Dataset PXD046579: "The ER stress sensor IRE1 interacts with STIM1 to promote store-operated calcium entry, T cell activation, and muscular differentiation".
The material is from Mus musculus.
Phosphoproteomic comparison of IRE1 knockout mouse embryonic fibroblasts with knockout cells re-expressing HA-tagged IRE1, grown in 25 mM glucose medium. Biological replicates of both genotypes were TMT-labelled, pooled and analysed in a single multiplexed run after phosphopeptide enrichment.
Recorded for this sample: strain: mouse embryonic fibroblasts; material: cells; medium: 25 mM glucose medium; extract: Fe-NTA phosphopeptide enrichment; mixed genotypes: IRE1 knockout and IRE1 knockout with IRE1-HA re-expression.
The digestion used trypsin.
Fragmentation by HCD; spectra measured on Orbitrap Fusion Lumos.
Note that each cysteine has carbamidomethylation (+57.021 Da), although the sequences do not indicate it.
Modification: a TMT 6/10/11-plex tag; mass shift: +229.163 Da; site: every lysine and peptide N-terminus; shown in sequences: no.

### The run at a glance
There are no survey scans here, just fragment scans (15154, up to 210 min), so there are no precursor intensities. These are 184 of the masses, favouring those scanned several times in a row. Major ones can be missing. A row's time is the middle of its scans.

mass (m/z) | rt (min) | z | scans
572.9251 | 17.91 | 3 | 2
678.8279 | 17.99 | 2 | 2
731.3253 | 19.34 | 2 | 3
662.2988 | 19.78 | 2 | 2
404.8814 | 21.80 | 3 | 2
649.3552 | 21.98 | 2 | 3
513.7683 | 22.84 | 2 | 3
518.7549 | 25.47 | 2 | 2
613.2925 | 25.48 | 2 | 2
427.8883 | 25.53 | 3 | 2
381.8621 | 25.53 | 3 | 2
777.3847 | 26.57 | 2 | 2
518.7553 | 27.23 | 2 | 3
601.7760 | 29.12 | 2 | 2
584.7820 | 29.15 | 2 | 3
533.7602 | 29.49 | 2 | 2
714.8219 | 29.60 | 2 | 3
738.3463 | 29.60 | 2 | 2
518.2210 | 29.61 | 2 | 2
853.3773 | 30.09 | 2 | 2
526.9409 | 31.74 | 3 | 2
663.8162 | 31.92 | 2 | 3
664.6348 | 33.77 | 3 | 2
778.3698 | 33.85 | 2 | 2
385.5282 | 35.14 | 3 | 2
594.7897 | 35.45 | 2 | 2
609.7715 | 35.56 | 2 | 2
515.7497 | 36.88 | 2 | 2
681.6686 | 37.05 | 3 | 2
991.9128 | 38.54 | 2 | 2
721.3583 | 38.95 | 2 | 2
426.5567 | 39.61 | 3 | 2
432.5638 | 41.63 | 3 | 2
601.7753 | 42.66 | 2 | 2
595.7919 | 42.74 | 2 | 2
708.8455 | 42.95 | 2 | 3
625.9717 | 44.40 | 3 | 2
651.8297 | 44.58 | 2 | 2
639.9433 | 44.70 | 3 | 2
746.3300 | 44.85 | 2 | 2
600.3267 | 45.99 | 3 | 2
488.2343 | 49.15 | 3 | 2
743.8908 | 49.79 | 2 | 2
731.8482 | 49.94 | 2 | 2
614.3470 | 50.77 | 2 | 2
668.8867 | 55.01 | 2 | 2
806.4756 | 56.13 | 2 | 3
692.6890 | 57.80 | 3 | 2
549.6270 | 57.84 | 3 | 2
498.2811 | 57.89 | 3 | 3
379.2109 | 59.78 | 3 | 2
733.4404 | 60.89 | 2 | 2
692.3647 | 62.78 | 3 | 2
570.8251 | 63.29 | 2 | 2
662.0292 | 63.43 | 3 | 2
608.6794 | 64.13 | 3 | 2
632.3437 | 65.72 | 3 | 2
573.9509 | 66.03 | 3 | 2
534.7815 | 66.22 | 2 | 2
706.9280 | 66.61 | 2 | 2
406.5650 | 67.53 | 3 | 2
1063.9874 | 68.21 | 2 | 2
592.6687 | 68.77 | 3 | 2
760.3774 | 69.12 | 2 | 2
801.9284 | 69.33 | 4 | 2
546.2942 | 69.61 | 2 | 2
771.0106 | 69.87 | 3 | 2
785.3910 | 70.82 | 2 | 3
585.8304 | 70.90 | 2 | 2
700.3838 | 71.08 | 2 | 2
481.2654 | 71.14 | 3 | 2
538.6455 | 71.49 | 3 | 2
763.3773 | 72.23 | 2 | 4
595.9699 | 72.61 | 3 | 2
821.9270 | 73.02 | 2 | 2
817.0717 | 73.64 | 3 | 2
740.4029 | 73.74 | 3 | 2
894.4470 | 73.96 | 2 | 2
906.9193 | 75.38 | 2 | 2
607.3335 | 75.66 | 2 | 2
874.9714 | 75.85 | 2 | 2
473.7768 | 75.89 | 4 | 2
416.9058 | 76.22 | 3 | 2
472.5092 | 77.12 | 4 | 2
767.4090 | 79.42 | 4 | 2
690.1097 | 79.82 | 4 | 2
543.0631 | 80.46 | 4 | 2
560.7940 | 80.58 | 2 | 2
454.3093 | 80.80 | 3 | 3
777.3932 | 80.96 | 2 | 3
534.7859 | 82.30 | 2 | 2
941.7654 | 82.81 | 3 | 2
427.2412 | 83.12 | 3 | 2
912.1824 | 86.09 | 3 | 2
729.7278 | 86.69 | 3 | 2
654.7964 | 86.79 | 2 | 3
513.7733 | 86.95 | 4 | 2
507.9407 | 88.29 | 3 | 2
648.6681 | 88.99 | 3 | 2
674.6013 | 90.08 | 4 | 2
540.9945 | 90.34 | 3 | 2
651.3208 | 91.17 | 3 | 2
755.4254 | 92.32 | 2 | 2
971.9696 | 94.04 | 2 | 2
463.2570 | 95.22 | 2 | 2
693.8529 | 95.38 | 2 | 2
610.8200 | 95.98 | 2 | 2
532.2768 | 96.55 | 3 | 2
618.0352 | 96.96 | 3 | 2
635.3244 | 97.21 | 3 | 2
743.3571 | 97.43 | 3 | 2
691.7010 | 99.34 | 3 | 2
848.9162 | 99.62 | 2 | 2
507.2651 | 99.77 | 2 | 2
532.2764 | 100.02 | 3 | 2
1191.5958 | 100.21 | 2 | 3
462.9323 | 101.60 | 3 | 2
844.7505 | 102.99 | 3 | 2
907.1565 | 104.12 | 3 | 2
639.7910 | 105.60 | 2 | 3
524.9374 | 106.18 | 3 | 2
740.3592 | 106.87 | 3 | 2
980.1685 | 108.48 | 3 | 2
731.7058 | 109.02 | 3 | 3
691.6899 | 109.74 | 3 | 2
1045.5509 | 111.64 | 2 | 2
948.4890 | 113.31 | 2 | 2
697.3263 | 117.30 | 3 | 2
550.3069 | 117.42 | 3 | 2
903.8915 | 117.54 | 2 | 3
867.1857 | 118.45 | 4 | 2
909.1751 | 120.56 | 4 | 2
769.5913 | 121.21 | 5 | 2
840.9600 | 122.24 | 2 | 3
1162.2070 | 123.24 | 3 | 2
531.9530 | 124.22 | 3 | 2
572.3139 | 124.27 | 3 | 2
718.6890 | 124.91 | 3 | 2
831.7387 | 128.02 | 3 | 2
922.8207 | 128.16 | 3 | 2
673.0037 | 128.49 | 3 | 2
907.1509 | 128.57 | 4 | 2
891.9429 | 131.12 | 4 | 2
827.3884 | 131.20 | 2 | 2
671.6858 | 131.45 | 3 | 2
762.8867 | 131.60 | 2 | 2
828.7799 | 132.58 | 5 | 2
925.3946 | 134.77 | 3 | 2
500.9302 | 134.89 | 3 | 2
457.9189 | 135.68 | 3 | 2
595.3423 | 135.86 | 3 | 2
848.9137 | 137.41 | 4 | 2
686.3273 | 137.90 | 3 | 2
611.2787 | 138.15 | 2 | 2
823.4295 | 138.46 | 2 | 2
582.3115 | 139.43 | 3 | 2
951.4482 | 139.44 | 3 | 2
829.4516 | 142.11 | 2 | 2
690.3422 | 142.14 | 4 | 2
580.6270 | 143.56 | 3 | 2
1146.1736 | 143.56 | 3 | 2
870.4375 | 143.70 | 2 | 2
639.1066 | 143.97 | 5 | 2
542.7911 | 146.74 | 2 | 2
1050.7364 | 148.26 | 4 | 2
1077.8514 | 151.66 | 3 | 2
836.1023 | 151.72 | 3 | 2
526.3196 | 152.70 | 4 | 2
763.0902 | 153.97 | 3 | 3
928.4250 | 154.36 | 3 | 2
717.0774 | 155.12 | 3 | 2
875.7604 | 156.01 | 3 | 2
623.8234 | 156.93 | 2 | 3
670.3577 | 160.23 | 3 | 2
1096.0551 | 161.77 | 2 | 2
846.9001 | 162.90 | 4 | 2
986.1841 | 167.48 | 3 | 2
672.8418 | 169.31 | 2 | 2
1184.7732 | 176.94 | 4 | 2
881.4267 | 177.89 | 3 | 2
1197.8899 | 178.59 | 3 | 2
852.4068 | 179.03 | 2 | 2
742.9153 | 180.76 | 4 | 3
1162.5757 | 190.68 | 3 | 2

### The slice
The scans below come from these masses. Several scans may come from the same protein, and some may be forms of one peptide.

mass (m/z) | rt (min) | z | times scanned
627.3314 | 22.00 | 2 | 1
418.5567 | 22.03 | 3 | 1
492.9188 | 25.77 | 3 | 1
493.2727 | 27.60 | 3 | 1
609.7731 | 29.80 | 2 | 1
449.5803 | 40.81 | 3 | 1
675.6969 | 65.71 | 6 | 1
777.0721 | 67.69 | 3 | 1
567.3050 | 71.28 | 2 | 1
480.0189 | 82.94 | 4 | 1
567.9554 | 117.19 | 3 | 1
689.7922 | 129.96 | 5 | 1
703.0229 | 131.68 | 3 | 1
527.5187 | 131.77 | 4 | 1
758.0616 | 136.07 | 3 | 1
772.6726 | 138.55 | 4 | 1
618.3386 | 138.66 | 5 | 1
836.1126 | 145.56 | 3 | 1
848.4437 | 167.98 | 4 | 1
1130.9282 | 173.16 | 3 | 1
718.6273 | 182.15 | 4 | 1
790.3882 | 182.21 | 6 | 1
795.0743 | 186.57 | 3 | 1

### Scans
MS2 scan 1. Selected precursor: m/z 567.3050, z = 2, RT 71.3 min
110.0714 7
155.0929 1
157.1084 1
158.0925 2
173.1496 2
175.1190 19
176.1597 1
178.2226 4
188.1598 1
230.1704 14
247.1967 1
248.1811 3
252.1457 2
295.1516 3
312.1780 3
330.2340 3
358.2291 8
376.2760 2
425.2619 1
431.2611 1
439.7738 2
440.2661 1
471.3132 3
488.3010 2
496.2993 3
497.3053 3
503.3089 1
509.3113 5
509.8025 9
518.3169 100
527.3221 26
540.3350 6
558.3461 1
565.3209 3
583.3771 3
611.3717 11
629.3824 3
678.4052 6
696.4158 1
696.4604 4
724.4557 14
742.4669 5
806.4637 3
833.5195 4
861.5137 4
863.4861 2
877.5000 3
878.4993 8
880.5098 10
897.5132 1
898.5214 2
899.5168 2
Suggested sequence: QLS[Phospho]ALHR (confidence 99%)
Annotation:
110.0714  immonium H
157.1084  y1-18
158.0925  y1-17
175.1190  y1
230.1704  whole tag
295.1516  y2-17
312.1780  y2
330.2340  a1
358.2291  b1
425.2619  y3
431.2611  b6-98^2+
471.3132  b2
496.2993  y4
518.3169  prec-98^2+
540.3350  b3-98
565.3209  y5-98
611.3717  b4-98
678.4052  y6-98
724.4557  b5-98
861.5137  b6-98

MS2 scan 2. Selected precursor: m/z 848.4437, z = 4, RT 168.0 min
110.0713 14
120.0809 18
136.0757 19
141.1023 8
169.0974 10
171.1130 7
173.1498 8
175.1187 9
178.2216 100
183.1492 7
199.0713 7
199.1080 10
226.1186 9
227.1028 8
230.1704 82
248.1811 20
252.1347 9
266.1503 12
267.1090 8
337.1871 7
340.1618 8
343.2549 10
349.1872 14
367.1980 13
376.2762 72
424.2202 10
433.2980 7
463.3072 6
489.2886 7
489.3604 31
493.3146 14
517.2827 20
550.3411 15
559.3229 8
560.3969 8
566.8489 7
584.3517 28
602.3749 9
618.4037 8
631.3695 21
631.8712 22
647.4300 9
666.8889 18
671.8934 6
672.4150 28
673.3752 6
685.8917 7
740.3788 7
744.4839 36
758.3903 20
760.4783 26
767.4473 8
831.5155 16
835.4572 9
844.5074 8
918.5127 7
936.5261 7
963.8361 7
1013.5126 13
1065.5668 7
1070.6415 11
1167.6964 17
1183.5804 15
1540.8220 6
Suggested sequence: SAEPGSPGTST[Phospho]PPLPATPPATPPAASPSALK (confidence 45%) or SAEPGSPGTS[Phospho]TPPLPATPPATPPAASPSALK (confidence 25%) or SAEPGSPGTSTPPLPAT[Phospho]PPATPPAASPSALK (confidence 15%)
The peaks do not settle the modification site.
Annotation (best match):
230.1704  whole tag
266.1503  internal PPA
337.1871  internal PPAA
367.1980  internal PATP
376.2762  y1
424.2202  internal PPAAS
489.2886  a3
489.3604  y2
517.2827  b3
560.3969  y3
584.3517  y10^2+
647.4300  y4
740.3788  b6-18
744.4839  y5
758.3903  b6
767.4473  y14^2+
831.5155  y6
1013.5126  b9
1070.6415  y9
1167.6964  y10
1183.5804  b11-98

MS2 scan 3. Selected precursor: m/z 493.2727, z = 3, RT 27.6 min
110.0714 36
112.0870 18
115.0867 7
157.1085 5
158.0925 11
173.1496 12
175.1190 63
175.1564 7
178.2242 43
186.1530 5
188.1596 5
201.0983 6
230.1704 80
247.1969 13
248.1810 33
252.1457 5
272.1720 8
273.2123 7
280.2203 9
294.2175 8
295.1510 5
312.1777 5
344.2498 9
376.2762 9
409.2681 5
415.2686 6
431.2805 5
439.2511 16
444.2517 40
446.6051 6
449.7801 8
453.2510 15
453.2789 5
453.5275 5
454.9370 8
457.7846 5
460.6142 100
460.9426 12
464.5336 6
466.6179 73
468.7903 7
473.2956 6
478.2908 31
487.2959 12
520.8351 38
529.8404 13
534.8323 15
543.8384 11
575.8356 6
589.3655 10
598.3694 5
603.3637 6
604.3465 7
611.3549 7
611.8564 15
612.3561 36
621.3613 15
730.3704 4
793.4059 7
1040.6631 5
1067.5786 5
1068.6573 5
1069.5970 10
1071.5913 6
Suggested sequence: KQGGS[Phospho]GIHR (confidence 99%)
Annotation:
110.0714  immonium H
112.0870  immonium R-17
157.1085  y1-18
158.0925  y1-17
175.1190  y1
230.1704  whole tag
294.2175  b1^2+
295.1510  y2-17
312.1777  y2
415.2686  b4^2+
449.7801  b5-98^2+
460.6142  prec-98^3+
478.2908  b6-98^2+
534.8323  b7-98^2+
603.3637  b8-98^2+
793.4059  y8-98
1068.6573  b7-98

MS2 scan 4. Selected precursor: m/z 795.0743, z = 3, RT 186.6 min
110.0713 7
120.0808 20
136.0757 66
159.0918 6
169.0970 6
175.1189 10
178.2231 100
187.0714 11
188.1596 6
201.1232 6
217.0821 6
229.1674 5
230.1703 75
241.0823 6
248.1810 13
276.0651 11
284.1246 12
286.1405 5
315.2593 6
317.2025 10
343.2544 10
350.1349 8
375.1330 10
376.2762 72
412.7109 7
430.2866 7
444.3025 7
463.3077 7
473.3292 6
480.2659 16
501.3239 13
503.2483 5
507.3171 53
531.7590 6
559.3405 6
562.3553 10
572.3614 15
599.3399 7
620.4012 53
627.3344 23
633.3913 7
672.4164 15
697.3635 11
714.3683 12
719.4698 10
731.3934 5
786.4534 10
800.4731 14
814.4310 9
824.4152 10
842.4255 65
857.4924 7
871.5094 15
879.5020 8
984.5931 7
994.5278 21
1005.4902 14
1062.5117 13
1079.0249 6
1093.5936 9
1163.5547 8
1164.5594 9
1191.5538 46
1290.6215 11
Suggested sequence: SYFSQYGEVVDCVIMK (confidence 99%)
Annotation:
120.0808  immonium F
136.0757  immonium Y
187.0714  internal GE
230.1703  whole tag
276.0651  internal DC
286.1405  internal GEV
317.2025  b1
350.1349  internal YGE
375.1330  internal VDC
376.2762  y1
480.2659  b2
507.3171  y2
599.3399  a3
620.4012  y3
627.3344  b3
714.3683  b4
719.4698  y4
814.4310  a5
824.4152  b5-18
842.4255  b5
879.5020  y5
994.5278  y6
1005.4902  b6
1062.5117  b7
1093.5936  y7
1163.5547  a8
1164.5594  a8 isotope
1191.5538  b8
1290.6215  b9

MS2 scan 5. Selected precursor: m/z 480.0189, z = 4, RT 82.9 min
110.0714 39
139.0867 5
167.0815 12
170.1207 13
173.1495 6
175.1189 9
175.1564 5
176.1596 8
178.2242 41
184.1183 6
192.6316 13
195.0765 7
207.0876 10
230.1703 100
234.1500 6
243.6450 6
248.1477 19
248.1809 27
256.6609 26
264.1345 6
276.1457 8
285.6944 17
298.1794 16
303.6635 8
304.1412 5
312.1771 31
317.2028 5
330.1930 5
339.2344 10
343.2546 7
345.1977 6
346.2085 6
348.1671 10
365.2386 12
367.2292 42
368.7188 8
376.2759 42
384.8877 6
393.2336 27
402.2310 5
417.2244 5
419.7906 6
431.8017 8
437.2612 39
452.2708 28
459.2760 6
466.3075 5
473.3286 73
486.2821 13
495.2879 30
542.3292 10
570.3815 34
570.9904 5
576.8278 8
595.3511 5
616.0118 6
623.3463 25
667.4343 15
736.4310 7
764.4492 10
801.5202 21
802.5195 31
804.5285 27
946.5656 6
Suggested sequence: HQQIPLHS[Phospho]PPPK (confidence 99%)
Annotation:
110.0714  immonium H
184.1183  b1^2+
230.1703  whole tag
248.1477  b2^2+
285.6944  y3^2+
303.6635  b3-17^2+
312.1771  b3^2+
339.2344  a1
367.2292  b1
368.7188  b4^2+
376.2759  y1
437.2612  y6-98^2+
473.3286  y2
495.2879  b2
542.3292  y8-98^2+
570.3815  y3
576.8278  b8-98^2+
595.3511  a3
623.3463  b3
667.4343  y4
736.4310  b4
946.5656  b6

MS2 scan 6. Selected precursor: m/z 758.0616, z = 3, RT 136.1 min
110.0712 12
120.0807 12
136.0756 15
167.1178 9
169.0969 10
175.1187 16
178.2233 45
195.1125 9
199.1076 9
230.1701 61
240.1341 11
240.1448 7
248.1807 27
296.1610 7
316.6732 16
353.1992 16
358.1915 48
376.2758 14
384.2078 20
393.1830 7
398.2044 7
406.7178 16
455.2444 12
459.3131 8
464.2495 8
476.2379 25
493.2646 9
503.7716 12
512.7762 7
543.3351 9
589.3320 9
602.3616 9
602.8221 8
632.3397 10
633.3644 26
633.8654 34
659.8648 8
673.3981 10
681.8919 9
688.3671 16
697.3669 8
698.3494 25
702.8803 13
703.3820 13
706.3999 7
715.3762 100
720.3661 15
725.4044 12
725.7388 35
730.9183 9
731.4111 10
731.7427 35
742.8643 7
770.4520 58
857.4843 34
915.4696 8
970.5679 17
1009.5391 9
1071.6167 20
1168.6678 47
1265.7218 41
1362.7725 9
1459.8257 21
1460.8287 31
Suggested sequence: MDRT[Phospho]PPPPTLSPAAVTVGR (confidence 99%)
Annotation:
167.1178  internal PP-28
169.0969  internal PA
175.1187  y1
195.1125  internal PP
199.1076  internal PT
230.1701  whole tag
240.1341  internal PAA
296.1610  internal PPT
316.6732  b3^2+
358.1915  b4-98^2+
406.7178  b5-98^2+
455.2444  b6-98^2+
476.2379  b2
503.7716  b7-98^2+
602.3616  y6
602.8221  b9-98^2+
632.3397  b3
633.3644  y13^2+
633.8654  y13^2+ isotope
673.3981  y7
681.8919  y14^2+
702.8803  b11-98^2+
703.3820  b11-98^2+ isotope
715.3762  b4-98
725.4044  prec-98^3+
742.8643  b11-18^2+
770.4520  y8
857.4843  y9
970.5679  y10
1071.6167  y11
1168.6678  y12
1265.7218  y13
1362.7725  y14
1459.8257  y15
1460.8287  y15 isotope

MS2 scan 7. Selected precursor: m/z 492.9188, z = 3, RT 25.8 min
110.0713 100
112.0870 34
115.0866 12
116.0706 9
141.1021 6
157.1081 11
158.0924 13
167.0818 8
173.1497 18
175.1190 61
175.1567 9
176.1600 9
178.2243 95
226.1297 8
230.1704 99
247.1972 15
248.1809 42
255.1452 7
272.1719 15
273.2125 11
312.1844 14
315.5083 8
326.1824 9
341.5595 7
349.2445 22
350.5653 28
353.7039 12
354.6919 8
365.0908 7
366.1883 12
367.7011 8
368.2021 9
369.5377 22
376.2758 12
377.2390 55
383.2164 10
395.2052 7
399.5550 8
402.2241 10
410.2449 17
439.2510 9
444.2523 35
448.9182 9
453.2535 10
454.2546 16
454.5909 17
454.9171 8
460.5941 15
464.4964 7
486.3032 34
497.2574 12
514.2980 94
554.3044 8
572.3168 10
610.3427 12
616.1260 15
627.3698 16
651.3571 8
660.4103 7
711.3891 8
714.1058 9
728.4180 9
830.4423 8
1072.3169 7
Suggested sequence: FHHTIGGS[Phospho]RR (confidence 70%) or FHHT[Phospho]IGGSRR (confidence 25%)
The peaks do not settle the modification site.
Annotation (best match):
110.0713  immonium H
112.0870  immonium R-17
157.1081  y1-18
158.0924  y1-17
175.1190  y1
230.1704  whole tag
326.1824  b3^2+
349.2445  a1
367.7011  b4-18^2+
377.2390  b1
486.3032  a2
514.2980  b2
627.3698  y6-98
651.3571  b3
728.4180  y7-98

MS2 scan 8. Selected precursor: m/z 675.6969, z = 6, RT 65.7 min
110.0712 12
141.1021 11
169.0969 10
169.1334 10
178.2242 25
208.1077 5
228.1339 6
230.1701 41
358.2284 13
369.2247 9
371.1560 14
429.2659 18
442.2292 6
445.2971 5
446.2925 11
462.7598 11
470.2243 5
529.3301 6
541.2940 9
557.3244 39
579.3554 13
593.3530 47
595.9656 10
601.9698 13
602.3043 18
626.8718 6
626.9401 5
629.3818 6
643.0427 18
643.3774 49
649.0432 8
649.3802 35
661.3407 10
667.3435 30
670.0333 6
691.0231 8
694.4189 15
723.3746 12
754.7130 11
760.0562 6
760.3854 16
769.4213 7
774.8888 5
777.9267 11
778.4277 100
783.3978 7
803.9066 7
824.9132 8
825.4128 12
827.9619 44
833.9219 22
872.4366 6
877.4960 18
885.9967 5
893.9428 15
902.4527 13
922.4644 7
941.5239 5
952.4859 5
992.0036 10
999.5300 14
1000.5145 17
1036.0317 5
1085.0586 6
Suggested sequence: QAQPSSKPASDVVQPAPVHTQGQVNDENRRPPR (confidence 90%)
Annotation:
110.0712  immonium H
141.1021  internal PA-28
169.0969  internal PA
228.1339  internal VQ
230.1701  whole tag
358.2284  b1
369.2247  y3
371.1560  internal PASD
429.2659  b2
442.2292  internal DVVQ
445.2971  internal SK
462.7598  y7^2+
470.2243  internal PASDV
529.3301  a3
557.3244  b3
593.3530  b7^2+
601.9698  y15^3+
602.3043  y15^3+ isotope
629.3818  internal PSSK
667.3435  y17^3+
691.0231  y18^3+
723.3746  y19^3+
769.4213  b11-18^2+
774.8888  y13-17^2+
778.4277  b11^2+
783.3978  y13^2+
824.9132  y14-18^2+
825.4128  y14-17^2+
827.9619  b12^2+
833.9219  y14^2+
877.4960  b13^2+
893.9428  y15-17^2+
902.4527  y15^2+
941.5239  b14^2+
992.0036  y17-17^2+
1000.5145  y17^2+
1036.0317  y18^2+

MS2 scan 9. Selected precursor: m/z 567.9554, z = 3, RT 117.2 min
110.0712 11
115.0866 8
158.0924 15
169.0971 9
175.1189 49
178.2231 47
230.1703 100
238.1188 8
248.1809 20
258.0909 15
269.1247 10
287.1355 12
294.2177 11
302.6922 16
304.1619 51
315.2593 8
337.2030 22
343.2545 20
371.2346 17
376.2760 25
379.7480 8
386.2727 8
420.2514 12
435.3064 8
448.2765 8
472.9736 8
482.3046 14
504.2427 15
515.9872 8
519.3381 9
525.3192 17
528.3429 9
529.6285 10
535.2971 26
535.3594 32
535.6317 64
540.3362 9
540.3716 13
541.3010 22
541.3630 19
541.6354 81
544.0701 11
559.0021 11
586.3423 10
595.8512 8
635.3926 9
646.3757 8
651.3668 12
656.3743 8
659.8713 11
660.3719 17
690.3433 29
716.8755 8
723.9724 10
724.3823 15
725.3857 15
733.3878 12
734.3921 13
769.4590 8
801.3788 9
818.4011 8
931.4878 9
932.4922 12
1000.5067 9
Suggested sequence: FARS[Phospho]LQSVAEER (confidence 99%)
Annotation:
158.0924  y1-17
175.1189  y1
230.1703  whole tag
287.1355  y2-17
302.6922  b3^2+
304.1619  y2
337.2030  b4-98^2+
448.2765  b2
504.2427  y4
535.2971  prec-98^3+
586.3423  b9-98^2+
690.3433  y6
801.3788  y7-17
818.4011  y7
931.4878  y8
1000.5067  y9-98

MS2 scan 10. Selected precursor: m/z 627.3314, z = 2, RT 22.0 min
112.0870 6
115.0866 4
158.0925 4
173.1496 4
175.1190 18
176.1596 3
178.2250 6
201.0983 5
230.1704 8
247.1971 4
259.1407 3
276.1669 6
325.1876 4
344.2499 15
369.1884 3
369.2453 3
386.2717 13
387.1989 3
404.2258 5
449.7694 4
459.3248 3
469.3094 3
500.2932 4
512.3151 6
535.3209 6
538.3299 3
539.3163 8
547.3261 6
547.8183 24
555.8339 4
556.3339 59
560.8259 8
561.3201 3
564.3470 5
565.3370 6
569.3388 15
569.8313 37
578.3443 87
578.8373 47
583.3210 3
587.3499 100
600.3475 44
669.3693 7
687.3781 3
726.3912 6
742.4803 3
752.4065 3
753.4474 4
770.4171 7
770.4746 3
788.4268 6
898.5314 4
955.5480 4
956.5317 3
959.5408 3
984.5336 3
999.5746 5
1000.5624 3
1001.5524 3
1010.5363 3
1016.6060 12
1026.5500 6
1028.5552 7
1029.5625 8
Suggested sequence: RTS[Phospho]PVQTR (confidence 95%)
Annotation:
112.0870  immonium R-17
158.0925  y1-17
175.1190  y1
230.1704  whole tag
259.1407  y2-17
276.1669  y2
325.1876  internal PVQ
386.2717  b1
387.1989  y3-17
404.2258  y3
459.3248  a2
469.3094  b2-18
578.3443  prec-98^2+
583.3210  y5-17
600.3475  y5
669.3693  y6-98
770.4171  y7-98

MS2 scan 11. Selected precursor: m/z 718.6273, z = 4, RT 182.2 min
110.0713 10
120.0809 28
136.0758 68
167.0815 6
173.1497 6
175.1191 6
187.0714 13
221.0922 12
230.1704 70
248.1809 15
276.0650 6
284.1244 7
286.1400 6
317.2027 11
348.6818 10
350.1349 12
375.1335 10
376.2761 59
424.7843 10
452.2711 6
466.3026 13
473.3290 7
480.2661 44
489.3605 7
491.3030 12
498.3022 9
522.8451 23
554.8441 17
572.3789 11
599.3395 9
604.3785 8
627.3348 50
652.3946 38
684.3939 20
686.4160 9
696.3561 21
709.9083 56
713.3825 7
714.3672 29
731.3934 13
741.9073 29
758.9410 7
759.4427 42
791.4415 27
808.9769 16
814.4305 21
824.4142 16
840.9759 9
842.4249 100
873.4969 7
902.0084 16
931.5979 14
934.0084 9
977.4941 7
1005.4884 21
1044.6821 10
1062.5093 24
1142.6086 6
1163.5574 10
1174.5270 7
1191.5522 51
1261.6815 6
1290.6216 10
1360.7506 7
Against scan 4, the neutral mass is about 488.28 Da heavier. Recurring here: scan 4's b3, b4, b5, b6, b7, b8, b9 and y1.
Suggested sequence: SYFSQYGEVVDCVIM[Oxidation]KDK (confidence 99%)
Annotation:
120.0809  immonium F
136.0758  immonium Y
187.0714  internal GE
221.0922  internal YG
230.1704  whole tag
276.0650  internal DC
286.1400  internal GEV
317.2027  b1
350.1349  internal YGE
375.1335  internal VDC
376.2761  y1
424.7843  y3^2+
452.2711  a2
466.3026  y4-64^2+
480.2661  b2
491.3030  y2
498.3022  y4^2+
522.8451  y5-64^2+
554.8441  y5^2+
572.3789  y6-64^2+
599.3395  a3
604.3785  y6^2+
627.3348  b3
652.3946  y7-64^2+
684.3939  y7^2+
696.3561  b4-18
709.9083  y8-64^2+
714.3672  b4
741.9073  y8^2+
759.4427  y9-64^2+
791.4415  y9^2+
808.9769  y10-64^2+
814.4305  a5
824.4142  b5-18
840.9759  y10^2+
842.4249  b5
902.0084  y12-64^2+
931.5979  y4-64
934.0084  y12^2+
977.4941  a6
1005.4884  b6
1044.6821  y5-64
1062.5093  b7
1163.5574  a8
1174.5270  b8-17
1191.5522  b8
1290.6216  b9

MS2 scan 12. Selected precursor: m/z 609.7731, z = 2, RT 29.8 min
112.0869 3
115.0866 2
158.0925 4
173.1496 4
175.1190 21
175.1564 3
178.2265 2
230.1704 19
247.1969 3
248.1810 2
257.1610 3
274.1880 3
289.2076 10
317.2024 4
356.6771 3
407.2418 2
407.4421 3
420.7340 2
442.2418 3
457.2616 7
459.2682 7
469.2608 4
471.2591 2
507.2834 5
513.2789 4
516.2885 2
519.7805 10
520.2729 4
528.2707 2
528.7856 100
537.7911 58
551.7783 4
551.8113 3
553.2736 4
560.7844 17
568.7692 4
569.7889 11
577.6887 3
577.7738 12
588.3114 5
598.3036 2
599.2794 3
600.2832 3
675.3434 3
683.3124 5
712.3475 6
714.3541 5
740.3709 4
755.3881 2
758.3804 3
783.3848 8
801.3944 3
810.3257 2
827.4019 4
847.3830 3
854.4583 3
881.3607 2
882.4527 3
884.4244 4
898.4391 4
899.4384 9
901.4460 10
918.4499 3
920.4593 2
Suggested sequence: SM[Oxidation]S[Phospho]ENAVR (confidence 50%) or S[Phospho]M[Oxidation]SENAVR (confidence 45%)
The peaks do not settle the modification site.
Annotation (best match):
112.0869  immonium R-17
158.0925  y1-17
175.1190  y1
230.1704  whole tag
257.1610  y2-17
274.1880  y2
289.2076  a1
317.2024  b1
442.2418  y4-17
459.2682  y4
560.7844  prec-98^2+
577.7738  prec-64^2+
588.3114  y5
810.3257  b5-64
847.3830  b6-98
881.3607  b6-64

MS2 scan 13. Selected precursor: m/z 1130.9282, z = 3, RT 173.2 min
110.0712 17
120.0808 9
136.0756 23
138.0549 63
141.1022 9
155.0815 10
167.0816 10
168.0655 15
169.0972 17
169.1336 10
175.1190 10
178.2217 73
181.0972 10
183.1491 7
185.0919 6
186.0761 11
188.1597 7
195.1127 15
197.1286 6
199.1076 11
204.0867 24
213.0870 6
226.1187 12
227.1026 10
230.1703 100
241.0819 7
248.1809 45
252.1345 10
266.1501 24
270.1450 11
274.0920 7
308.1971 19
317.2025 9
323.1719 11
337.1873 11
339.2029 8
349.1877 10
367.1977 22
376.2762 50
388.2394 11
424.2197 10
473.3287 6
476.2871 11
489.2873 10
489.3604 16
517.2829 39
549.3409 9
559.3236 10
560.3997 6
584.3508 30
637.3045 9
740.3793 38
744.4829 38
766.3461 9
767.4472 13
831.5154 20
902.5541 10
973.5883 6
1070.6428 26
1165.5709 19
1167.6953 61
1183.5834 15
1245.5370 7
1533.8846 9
Suggested sequence: SAEPGS[Phospho]PGTSTPPLPATPPATPPAASPSALK (confidence 85%)
Annotation:
230.1703  whole tag
252.1345  internal PAT-18
266.1501  internal PPA
270.1450  internal PAT
308.1971  internal PPL
317.2025  b1
337.1873  internal PPAA
367.1977  internal PATP
376.2762  y1
388.2394  b2
424.2197  internal PPAAS
476.2871  internal PPLPA
489.2873  a3
489.3604  y2
517.2829  b3
560.3997  y3
584.3508  y10^2+
740.3793  b6-98
744.4829  y5
767.4472  y14^2+
831.5154  y6
902.5541  y7
973.5883  y8
1070.6428  y9
1167.6953  y10
1183.5834  b11-98
1533.8846  y14

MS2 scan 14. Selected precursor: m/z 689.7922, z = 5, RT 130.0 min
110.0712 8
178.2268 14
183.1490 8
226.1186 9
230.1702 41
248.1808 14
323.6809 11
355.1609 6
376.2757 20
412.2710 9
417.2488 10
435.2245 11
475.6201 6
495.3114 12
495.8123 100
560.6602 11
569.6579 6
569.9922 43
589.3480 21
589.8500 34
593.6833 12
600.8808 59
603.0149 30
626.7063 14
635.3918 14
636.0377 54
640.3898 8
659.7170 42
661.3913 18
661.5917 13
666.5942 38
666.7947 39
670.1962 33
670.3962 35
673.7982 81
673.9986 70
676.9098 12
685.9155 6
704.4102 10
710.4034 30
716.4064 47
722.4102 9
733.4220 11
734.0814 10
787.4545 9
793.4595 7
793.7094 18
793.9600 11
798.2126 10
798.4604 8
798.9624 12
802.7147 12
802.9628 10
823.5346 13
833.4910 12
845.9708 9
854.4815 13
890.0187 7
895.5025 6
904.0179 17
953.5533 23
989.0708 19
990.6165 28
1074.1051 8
Suggested sequence: MERPGPGIKPGEVVATS[Phospho]PLPCKK (confidence 98%)
Annotation:
230.1702  whole tag
323.6809  b3^2+
376.2757  y1
475.6201  b9^3+
495.8123  y4^2+
569.9922  b12^3+
600.8808  y6^2+
603.0149  b13^3+
635.3918  y7-98^2+
636.0377  b14^3+
659.7170  b15^3+
670.1962  prec-98^5+
670.3962  prec-98^5+ isotope
685.9155  y8-98^2+
704.4102  b9-17^2+
793.4595  y15^3+
845.9708  b12-17^2+
854.4815  b12^2+
895.5025  b13-17^2+
904.0179  b13^2+
953.5533  b14^2+
989.0708  b15^2+
990.6165  y4
1074.1051  b17-98^2+

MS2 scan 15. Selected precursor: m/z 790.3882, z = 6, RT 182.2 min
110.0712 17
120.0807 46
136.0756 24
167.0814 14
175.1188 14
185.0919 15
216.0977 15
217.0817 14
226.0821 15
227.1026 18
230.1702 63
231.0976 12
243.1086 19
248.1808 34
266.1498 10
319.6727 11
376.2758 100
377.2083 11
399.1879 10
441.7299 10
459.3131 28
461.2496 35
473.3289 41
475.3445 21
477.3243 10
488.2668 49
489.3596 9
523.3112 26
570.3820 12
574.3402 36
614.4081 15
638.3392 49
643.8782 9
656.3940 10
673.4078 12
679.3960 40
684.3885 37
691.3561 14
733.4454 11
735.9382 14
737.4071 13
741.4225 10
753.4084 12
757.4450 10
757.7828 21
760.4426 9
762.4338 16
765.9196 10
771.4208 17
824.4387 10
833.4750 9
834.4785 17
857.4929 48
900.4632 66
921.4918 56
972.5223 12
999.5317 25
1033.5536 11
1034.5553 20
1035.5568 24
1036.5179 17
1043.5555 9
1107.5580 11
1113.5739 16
Suggested sequence: none found

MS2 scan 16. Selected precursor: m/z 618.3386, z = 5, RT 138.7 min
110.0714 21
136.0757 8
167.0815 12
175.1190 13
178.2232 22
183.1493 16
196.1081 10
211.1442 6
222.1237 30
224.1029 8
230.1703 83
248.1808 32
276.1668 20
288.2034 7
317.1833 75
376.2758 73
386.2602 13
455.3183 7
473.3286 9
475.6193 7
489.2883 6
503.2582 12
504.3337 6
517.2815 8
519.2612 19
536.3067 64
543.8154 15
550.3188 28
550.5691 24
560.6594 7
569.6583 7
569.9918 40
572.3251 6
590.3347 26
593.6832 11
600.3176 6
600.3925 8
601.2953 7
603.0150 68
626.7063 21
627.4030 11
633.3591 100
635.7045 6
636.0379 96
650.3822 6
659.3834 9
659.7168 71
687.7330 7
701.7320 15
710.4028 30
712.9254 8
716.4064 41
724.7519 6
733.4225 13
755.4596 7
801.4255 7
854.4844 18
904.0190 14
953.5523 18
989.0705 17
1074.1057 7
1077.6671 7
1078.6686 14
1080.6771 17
Compared with scan 14, this peptide measures about 357.27 Da lighter. Shared peaks include scan 14's b12^3+, b13^2+, b13^3+, b14^2+, b14^3+, b15^2+, b15^3+ and y1. Shifted by that mass, divided by the ion's charge: scan 14's y4 to 633.3591 (y3 here), y4^2+ to 317.1833 (y3^2+ here).
Suggested sequence: MERPGPGIKPGEVVATS[Phospho]PLPCK (confidence 75%) or MERPGPGIKPGEVVAT[Phospho]SPLPCK (confidence 15%)
The peaks do not settle the modification site.
Annotation (best match):
183.1493  internal PL-28
211.1442  internal PL
230.1703  whole tag
317.1833  y3^2+
376.2758  y1
455.3183  internal KP
475.6193  b9^3+
536.3067  y2
569.9918  b12^3+
603.0150  b13^3+
633.3591  y3
636.0379  b14^3+
659.7168  b15^3+
712.9254  b9^2+
854.4844  b12^2+
904.0190  b13^2+
953.5523  b14^2+
989.0705  b15^2+
1074.1057  b17-98^2+

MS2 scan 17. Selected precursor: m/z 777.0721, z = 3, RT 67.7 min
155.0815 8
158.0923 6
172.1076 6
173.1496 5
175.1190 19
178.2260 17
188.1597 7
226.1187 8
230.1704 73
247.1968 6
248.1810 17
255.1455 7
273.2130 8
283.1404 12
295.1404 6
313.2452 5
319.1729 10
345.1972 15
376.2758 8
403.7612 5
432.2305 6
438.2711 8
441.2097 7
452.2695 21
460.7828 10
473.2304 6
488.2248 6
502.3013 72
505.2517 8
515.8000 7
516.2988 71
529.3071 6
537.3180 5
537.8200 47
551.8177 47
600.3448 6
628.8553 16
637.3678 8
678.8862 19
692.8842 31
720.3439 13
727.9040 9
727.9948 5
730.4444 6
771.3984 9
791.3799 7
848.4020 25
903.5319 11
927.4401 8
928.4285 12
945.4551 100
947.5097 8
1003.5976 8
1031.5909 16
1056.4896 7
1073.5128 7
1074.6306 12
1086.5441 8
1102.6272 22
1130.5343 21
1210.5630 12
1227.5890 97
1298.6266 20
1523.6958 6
Suggested sequence: DSKNQAPGQPGASQWGSR (confidence 99%)
Annotation:
155.0815  internal PG
158.0923  y1-17
175.1190  y1
226.1187  internal QP
230.1704  whole tag
283.1404  internal PGQ
319.1729  y3
345.1972  b1
432.2305  b2
441.2097  internal PGASQ
452.2695  b4^2+
473.2304  y9^2+
488.2248  y4-17
505.2517  y4
516.2988  b5^2+
551.8177  b6^2+
600.3448  b7^2+
628.8553  b8^2+
692.8842  b9^2+
720.3439  y6
771.3984  prec-17^3+
791.3799  y7
848.4020  y8
903.5319  b4
927.4401  y9-18
928.4285  y9-17
945.4551  y9
1003.5976  a5
1031.5909  b5
1056.4896  y10-17
1073.5128  y10
1074.6306  a6
1102.6272  b6
1130.5343  y11
1210.5630  y12-17
1227.5890  y12
1298.6266  y13
1523.6958  y15-17

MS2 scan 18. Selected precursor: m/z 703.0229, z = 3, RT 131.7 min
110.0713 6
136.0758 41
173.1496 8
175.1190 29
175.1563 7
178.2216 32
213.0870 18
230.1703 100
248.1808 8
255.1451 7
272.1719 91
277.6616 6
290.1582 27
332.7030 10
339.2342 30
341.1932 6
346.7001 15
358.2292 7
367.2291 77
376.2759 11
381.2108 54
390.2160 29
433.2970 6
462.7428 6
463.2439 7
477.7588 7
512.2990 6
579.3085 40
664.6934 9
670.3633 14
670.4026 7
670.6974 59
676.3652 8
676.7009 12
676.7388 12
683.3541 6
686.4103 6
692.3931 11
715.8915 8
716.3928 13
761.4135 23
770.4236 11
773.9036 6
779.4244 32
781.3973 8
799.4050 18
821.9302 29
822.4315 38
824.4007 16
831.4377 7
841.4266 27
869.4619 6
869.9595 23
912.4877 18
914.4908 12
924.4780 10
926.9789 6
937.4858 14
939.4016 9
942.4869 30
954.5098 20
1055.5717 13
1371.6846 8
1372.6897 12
Suggested sequence: HPDISYILGTEGRS[Phospho]PR (confidence 99%)
Annotation:
110.0713  immonium H
136.0758  immonium Y
175.1190  y1
213.0870  internal PD
230.1703  whole tag
255.1451  y2-17
272.1719  y2
277.6616  y5-98^2+
290.1582  b3^2+
339.2342  a1
341.1932  y3-98
346.7001  b4^2+
367.2291  b1
381.2108  b5-18^2+
390.2160  b5^2+
462.7428  b6-18^2+
477.7588  y9-98^2+
579.3085  b3
670.3633  prec-98^3+
683.3541  y6-98
692.3931  b4
715.8915  y13-98^2+
716.3928  y13-98^2+ isotope
761.4135  b5-18
779.4244  b5
821.9302  y15-98^2+
822.4315  y15-98^2+ isotope
841.4266  y8-98
869.4619  b14-98^2+
914.4908  a6
924.4780  b6-18
939.4016  y8
942.4869  b6
954.5098  y9-98
1055.5717  b7

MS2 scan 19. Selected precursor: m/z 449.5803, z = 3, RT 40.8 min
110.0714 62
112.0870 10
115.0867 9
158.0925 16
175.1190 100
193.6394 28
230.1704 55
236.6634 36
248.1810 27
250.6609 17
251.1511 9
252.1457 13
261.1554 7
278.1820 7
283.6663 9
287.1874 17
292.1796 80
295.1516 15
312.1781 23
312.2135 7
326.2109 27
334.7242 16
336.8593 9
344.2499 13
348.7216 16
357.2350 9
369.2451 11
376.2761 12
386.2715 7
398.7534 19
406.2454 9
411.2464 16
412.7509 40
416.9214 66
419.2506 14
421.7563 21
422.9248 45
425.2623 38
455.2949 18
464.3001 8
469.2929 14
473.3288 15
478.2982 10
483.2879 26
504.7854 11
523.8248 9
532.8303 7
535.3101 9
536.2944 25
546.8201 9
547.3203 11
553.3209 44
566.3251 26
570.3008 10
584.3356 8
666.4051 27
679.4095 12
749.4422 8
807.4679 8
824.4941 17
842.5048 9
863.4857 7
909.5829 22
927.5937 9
Suggested sequence: RNT[Phospho]LQLHR (confidence 99%)
Annotation:
110.0714  immonium H
112.0870  immonium R-17
158.0925  y1-17
175.1190  y1
193.6394  b1^2+
230.1704  whole tag
250.6609  b2^2+
251.1511  internal LH
292.1796  b3-98^2+
295.1516  y2-17
312.1781  y2
348.7216  b4-98^2+
386.2715  b1
412.7509  b5-98^2+
416.9214  prec-98^3+
425.2623  y3
469.2929  b6-98^2+
483.2879  b2-17
535.3101  y4-18
536.2944  y4-17
553.3209  y4
666.4051  y5
749.4422  y6-98
824.4941  b5-98
863.4857  y7-98

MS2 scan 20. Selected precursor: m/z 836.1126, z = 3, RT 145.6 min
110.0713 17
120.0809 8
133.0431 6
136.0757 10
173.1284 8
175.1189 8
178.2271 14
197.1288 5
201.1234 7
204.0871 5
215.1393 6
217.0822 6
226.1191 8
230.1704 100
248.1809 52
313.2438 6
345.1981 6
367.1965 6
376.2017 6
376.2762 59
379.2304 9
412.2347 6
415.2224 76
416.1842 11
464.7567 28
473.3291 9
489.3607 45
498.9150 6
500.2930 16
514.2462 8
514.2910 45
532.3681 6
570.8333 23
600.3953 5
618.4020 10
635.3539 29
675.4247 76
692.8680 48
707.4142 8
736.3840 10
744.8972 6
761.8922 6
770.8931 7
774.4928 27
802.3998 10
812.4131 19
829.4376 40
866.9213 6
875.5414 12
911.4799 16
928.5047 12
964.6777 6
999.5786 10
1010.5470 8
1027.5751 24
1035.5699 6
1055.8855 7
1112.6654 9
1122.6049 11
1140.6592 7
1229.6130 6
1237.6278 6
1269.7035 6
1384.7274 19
Suggested sequence: DRNVDVVLEDSCTVGEIK (confidence 99%)
Annotation:
133.0431  immonium C(cam)
173.1284  internal TV-28
201.1234  internal TV
230.1704  whole tag
345.1981  b1
376.2762  y1
415.2224  b5^2+
464.7567  b6^2+
489.3607  y2
514.2910  b7^2+
570.8333  b8^2+
600.3953  y3-18
618.4020  y3
635.3539  b9^2+
675.4247  y4
692.8680  b10^2+
736.3840  b11^2+
774.4928  y5
812.4131  b5-17
829.4376  b5
866.9213  b13^2+
875.5414  y6
911.4799  b6-17
928.5047  b6
999.5786  a7
1010.5470  b7-17
1027.5751  b7
1035.5699  y7
1112.6654  a8
1122.6049  y8
1140.6592  b8
1237.6278  y9
1269.7035  b9
1384.7274  b10

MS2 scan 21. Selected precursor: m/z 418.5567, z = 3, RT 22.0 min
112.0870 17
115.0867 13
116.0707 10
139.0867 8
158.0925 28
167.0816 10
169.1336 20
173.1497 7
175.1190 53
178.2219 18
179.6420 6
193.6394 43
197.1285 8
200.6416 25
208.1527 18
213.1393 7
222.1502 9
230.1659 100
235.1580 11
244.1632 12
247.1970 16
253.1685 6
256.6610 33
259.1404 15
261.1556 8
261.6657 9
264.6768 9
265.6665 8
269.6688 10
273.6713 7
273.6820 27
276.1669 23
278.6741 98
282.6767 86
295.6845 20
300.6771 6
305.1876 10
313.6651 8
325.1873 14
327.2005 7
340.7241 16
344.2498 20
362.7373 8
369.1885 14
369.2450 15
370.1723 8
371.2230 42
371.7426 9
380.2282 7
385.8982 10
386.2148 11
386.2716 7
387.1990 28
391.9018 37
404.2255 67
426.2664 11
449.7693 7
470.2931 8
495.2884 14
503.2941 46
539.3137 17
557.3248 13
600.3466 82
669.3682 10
Same neutral mass as scan 10, at another charge and at about the same time. Shared peaks include scan 10's b1, y1, y2, y3 and y5.
Suggested sequence: RTS[Phospho]PVQTR (confidence 98%)
Annotation:
112.0870  immonium R-17
158.0925  y1-17
169.1336  internal PV-28
175.1190  y1
193.6394  b1^2+
197.1285  internal PV
235.1580  b2-18^2+
244.1632  b2^2+
259.1404  y2-17
276.1669  y2
278.6741  b3-98^2+
300.6771  y5^2+
325.1873  internal PVQ
327.2005  b4-98^2+
385.8982  prec-98^3+
386.2148  y3-18
386.2716  b1
387.1990  y3-17
404.2255  y3
470.2931  b2-17
503.2941  y4
600.3466  y5
669.3682  y6-98

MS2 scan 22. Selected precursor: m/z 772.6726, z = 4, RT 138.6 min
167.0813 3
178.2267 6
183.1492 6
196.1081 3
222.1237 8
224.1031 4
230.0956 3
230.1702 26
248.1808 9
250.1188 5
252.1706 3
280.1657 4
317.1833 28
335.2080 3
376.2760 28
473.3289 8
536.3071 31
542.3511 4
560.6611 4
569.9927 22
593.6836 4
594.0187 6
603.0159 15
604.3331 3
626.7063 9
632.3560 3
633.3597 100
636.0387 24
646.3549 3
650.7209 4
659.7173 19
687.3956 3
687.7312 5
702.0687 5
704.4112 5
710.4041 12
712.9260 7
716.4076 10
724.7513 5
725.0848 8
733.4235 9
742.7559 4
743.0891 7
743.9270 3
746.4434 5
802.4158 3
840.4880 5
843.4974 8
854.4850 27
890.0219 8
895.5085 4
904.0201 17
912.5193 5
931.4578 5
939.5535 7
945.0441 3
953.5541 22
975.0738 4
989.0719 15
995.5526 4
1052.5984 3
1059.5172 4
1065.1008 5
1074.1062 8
Compared with scan 14, this peptide measures about 357.26 Da lighter. The peaks in common include that scan's b12^3+, b13^2+, b13^3+, b14^2+, b14^3+, b15^2+, b15^3+ and y1. Shifted by that mass, divided by the ion's charge: scan 14's y4 to 633.3597 (y3 here), y4^2+ to 317.1833 (y3^2+ here).
Suggested sequence: MERPGPGIKPGEVVATS[Phospho]PLPCK (confidence 95%)
Annotation:
230.1702  whole tag
317.1833  y3^2+
376.2760  y1
536.3071  y2
569.9927  b12^3+
603.0159  b13^3+
633.3597  y3
636.0387  b14^3+
646.3549  b3
659.7173  b15^3+
704.4112  b9-17^2+
712.9260  b9^2+
746.4434  y4
843.4974  y5
854.4850  b12^2+
895.5085  b13-17^2+
904.0201  b13^2+
912.5193  y6-98
945.0441  b14-17^2+
953.5541  b14^2+
989.0719  b15^2+
1074.1062  b17-98^2+

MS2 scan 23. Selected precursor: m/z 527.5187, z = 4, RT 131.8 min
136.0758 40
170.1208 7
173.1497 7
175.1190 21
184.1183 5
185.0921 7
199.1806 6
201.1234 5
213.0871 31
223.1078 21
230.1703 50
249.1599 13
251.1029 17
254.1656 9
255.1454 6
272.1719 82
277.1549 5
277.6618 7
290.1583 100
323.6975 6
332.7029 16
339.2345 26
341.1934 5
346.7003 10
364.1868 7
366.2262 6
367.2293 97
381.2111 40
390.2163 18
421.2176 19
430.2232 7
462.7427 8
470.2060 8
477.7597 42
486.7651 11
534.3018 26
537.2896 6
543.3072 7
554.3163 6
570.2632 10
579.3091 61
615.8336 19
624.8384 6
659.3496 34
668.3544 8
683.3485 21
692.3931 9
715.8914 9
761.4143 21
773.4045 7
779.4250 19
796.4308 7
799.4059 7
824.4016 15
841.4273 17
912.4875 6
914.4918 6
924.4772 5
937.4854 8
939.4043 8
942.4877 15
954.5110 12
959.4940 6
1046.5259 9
The same neutral mass as scan 18, at another charge and at about the same time. The peaks in common include scan 18's b4, b4^2+, b5, b5^2+, b6, y1, y2 and y8.
Suggested sequence: HPDISYILGTEGRS[Phospho]PR (confidence 99%)
Annotation:
136.0758  immonium Y
175.1190  y1
184.1183  b1^2+
185.0921  internal PD-28
201.1234  internal IS
213.0871  internal PD
223.1078  internal SY-28
230.1703  whole tag
249.1599  internal YI-28
251.1029  internal SY
255.1454  y2-17
272.1719  y2
277.1549  internal YI
277.6618  y5-98^2+
290.1583  b3^2+
339.2345  a1
341.1934  y3-98
346.7003  b4^2+
364.1868  internal ISY
367.2293  b1
381.2111  b5-18^2+
390.2163  b5^2+
421.2176  y8-98^2+
462.7427  b6-18^2+
470.2060  y8^2+
477.7597  y9-98^2+
534.3018  y10-98^2+
554.3163  y5-98
579.3091  b3
615.8336  y11-98^2+
659.3496  y12-98^2+
692.3931  b4
715.8914  y13-98^2+
761.4143  b5-18
773.4045  y14-98^2+
779.4250  b5
841.4273  y8-98
914.4918  a6
924.4772  b6-18
939.4043  y8
942.4877  b6
954.5110  y9-98

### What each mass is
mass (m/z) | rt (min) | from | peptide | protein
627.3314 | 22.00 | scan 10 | RTS[Phospho]PVQTR | Faf1
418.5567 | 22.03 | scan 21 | RTS[Phospho]PVQTR | Faf1
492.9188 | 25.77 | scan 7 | FHHTIGGS[Phospho]RR (site uncertain) | Rpl15
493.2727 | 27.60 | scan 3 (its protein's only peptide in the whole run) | KQGGS[Phospho]GIHR | Bltp3b (rests on one peptide)
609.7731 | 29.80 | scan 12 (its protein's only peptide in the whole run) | SM[Oxidation]S[Phospho]ENAVR (site uncertain) | Mff (rests on one peptide)
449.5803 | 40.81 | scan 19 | RNT[Phospho]LQLHR | Rpl15
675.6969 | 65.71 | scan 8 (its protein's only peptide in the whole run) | QAQPSSKPASDVVQPAPVHTQGQVNDENRRPPR | Lsm14b (rests on one peptide)
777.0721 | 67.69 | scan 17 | DSKNQAPGQPGASQWGSR | Dazap1
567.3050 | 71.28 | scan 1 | QLS[Phospho]ALHR | Rpl15
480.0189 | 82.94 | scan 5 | HQQIPLHS[Phospho]PPPK | Phc3
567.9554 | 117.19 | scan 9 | FARS[Phospho]LQSVAEER | Rpl15
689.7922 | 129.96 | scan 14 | MERPGPGIKPGEVVATS[Phospho]PLPCKK | Isyna1
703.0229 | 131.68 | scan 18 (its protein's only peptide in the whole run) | HPDISYILGTEGRS[Phospho]PR | Nup107 (rests on one peptide)
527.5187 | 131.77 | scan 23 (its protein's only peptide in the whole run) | HPDISYILGTEGRS[Phospho]PR | Nup107 (rests on one peptide)
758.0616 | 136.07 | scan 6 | MDRT[Phospho]PPPPTLSPAAVTVGR | Phc3
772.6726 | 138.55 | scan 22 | MERPGPGIKPGEVVATS[Phospho]PLPCK | Isyna1
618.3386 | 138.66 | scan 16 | MERPGPGIKPGEVVATS[Phospho]PLPCK (site uncertain) | Isyna1
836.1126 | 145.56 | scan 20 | DRNVDVVLEDSCTVGEIK | Faf1
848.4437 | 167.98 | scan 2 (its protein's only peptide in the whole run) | SAEPGSPGTST[Phospho]PPLPATPPATPPAASPSALK (site uncertain) | Cdt1 (rests on one peptide)
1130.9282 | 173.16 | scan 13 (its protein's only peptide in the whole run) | SAEPGS[Phospho]PGTSTPPLPATPPATPPAASPSALK | Cdt1 (rests on one peptide)
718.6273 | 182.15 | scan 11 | SYFSQYGEVVDCVIM[Oxidation]KDK | Dazap1
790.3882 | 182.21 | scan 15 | unlabelled | -
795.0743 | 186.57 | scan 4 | SYFSQYGEVVDCVIMK | Dazap1

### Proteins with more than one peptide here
- Scans 1, 7, 9 and 19: 4 peptides of Large ribosomal subunit protein eL15 (Rpl15, Q9CZM2). These scans cover residues 32-38, 94-105, 180-189 and 195-202 of its 204 residues.
- Scans 4, 11 and 17: 3 peptides of DAZ-associated protein 1 (Dazap1, Q9JII5). These scans cover residues 28-45 and 192-209 of its 406 residues.
- Scans 5 and 6: 2 peptides of Polyhomeotic-like protein 3 (Phc3, Q8CHP6). These scans cover residues 305-316 and 604-622 of its 981 residues.
- Scans 10, 20 and 21: 2 peptides of FAS-associated factor 1 (Faf1, P54731). These scans cover residues 108-125 and 267-274 of its 649 residues.
- Scans 14, 16 and 22: 2 peptides of Inositol-3-phosphate synthase 1 (Isyna1, Q9JHU9). These scans cover residues 508-530 of its 557 residues.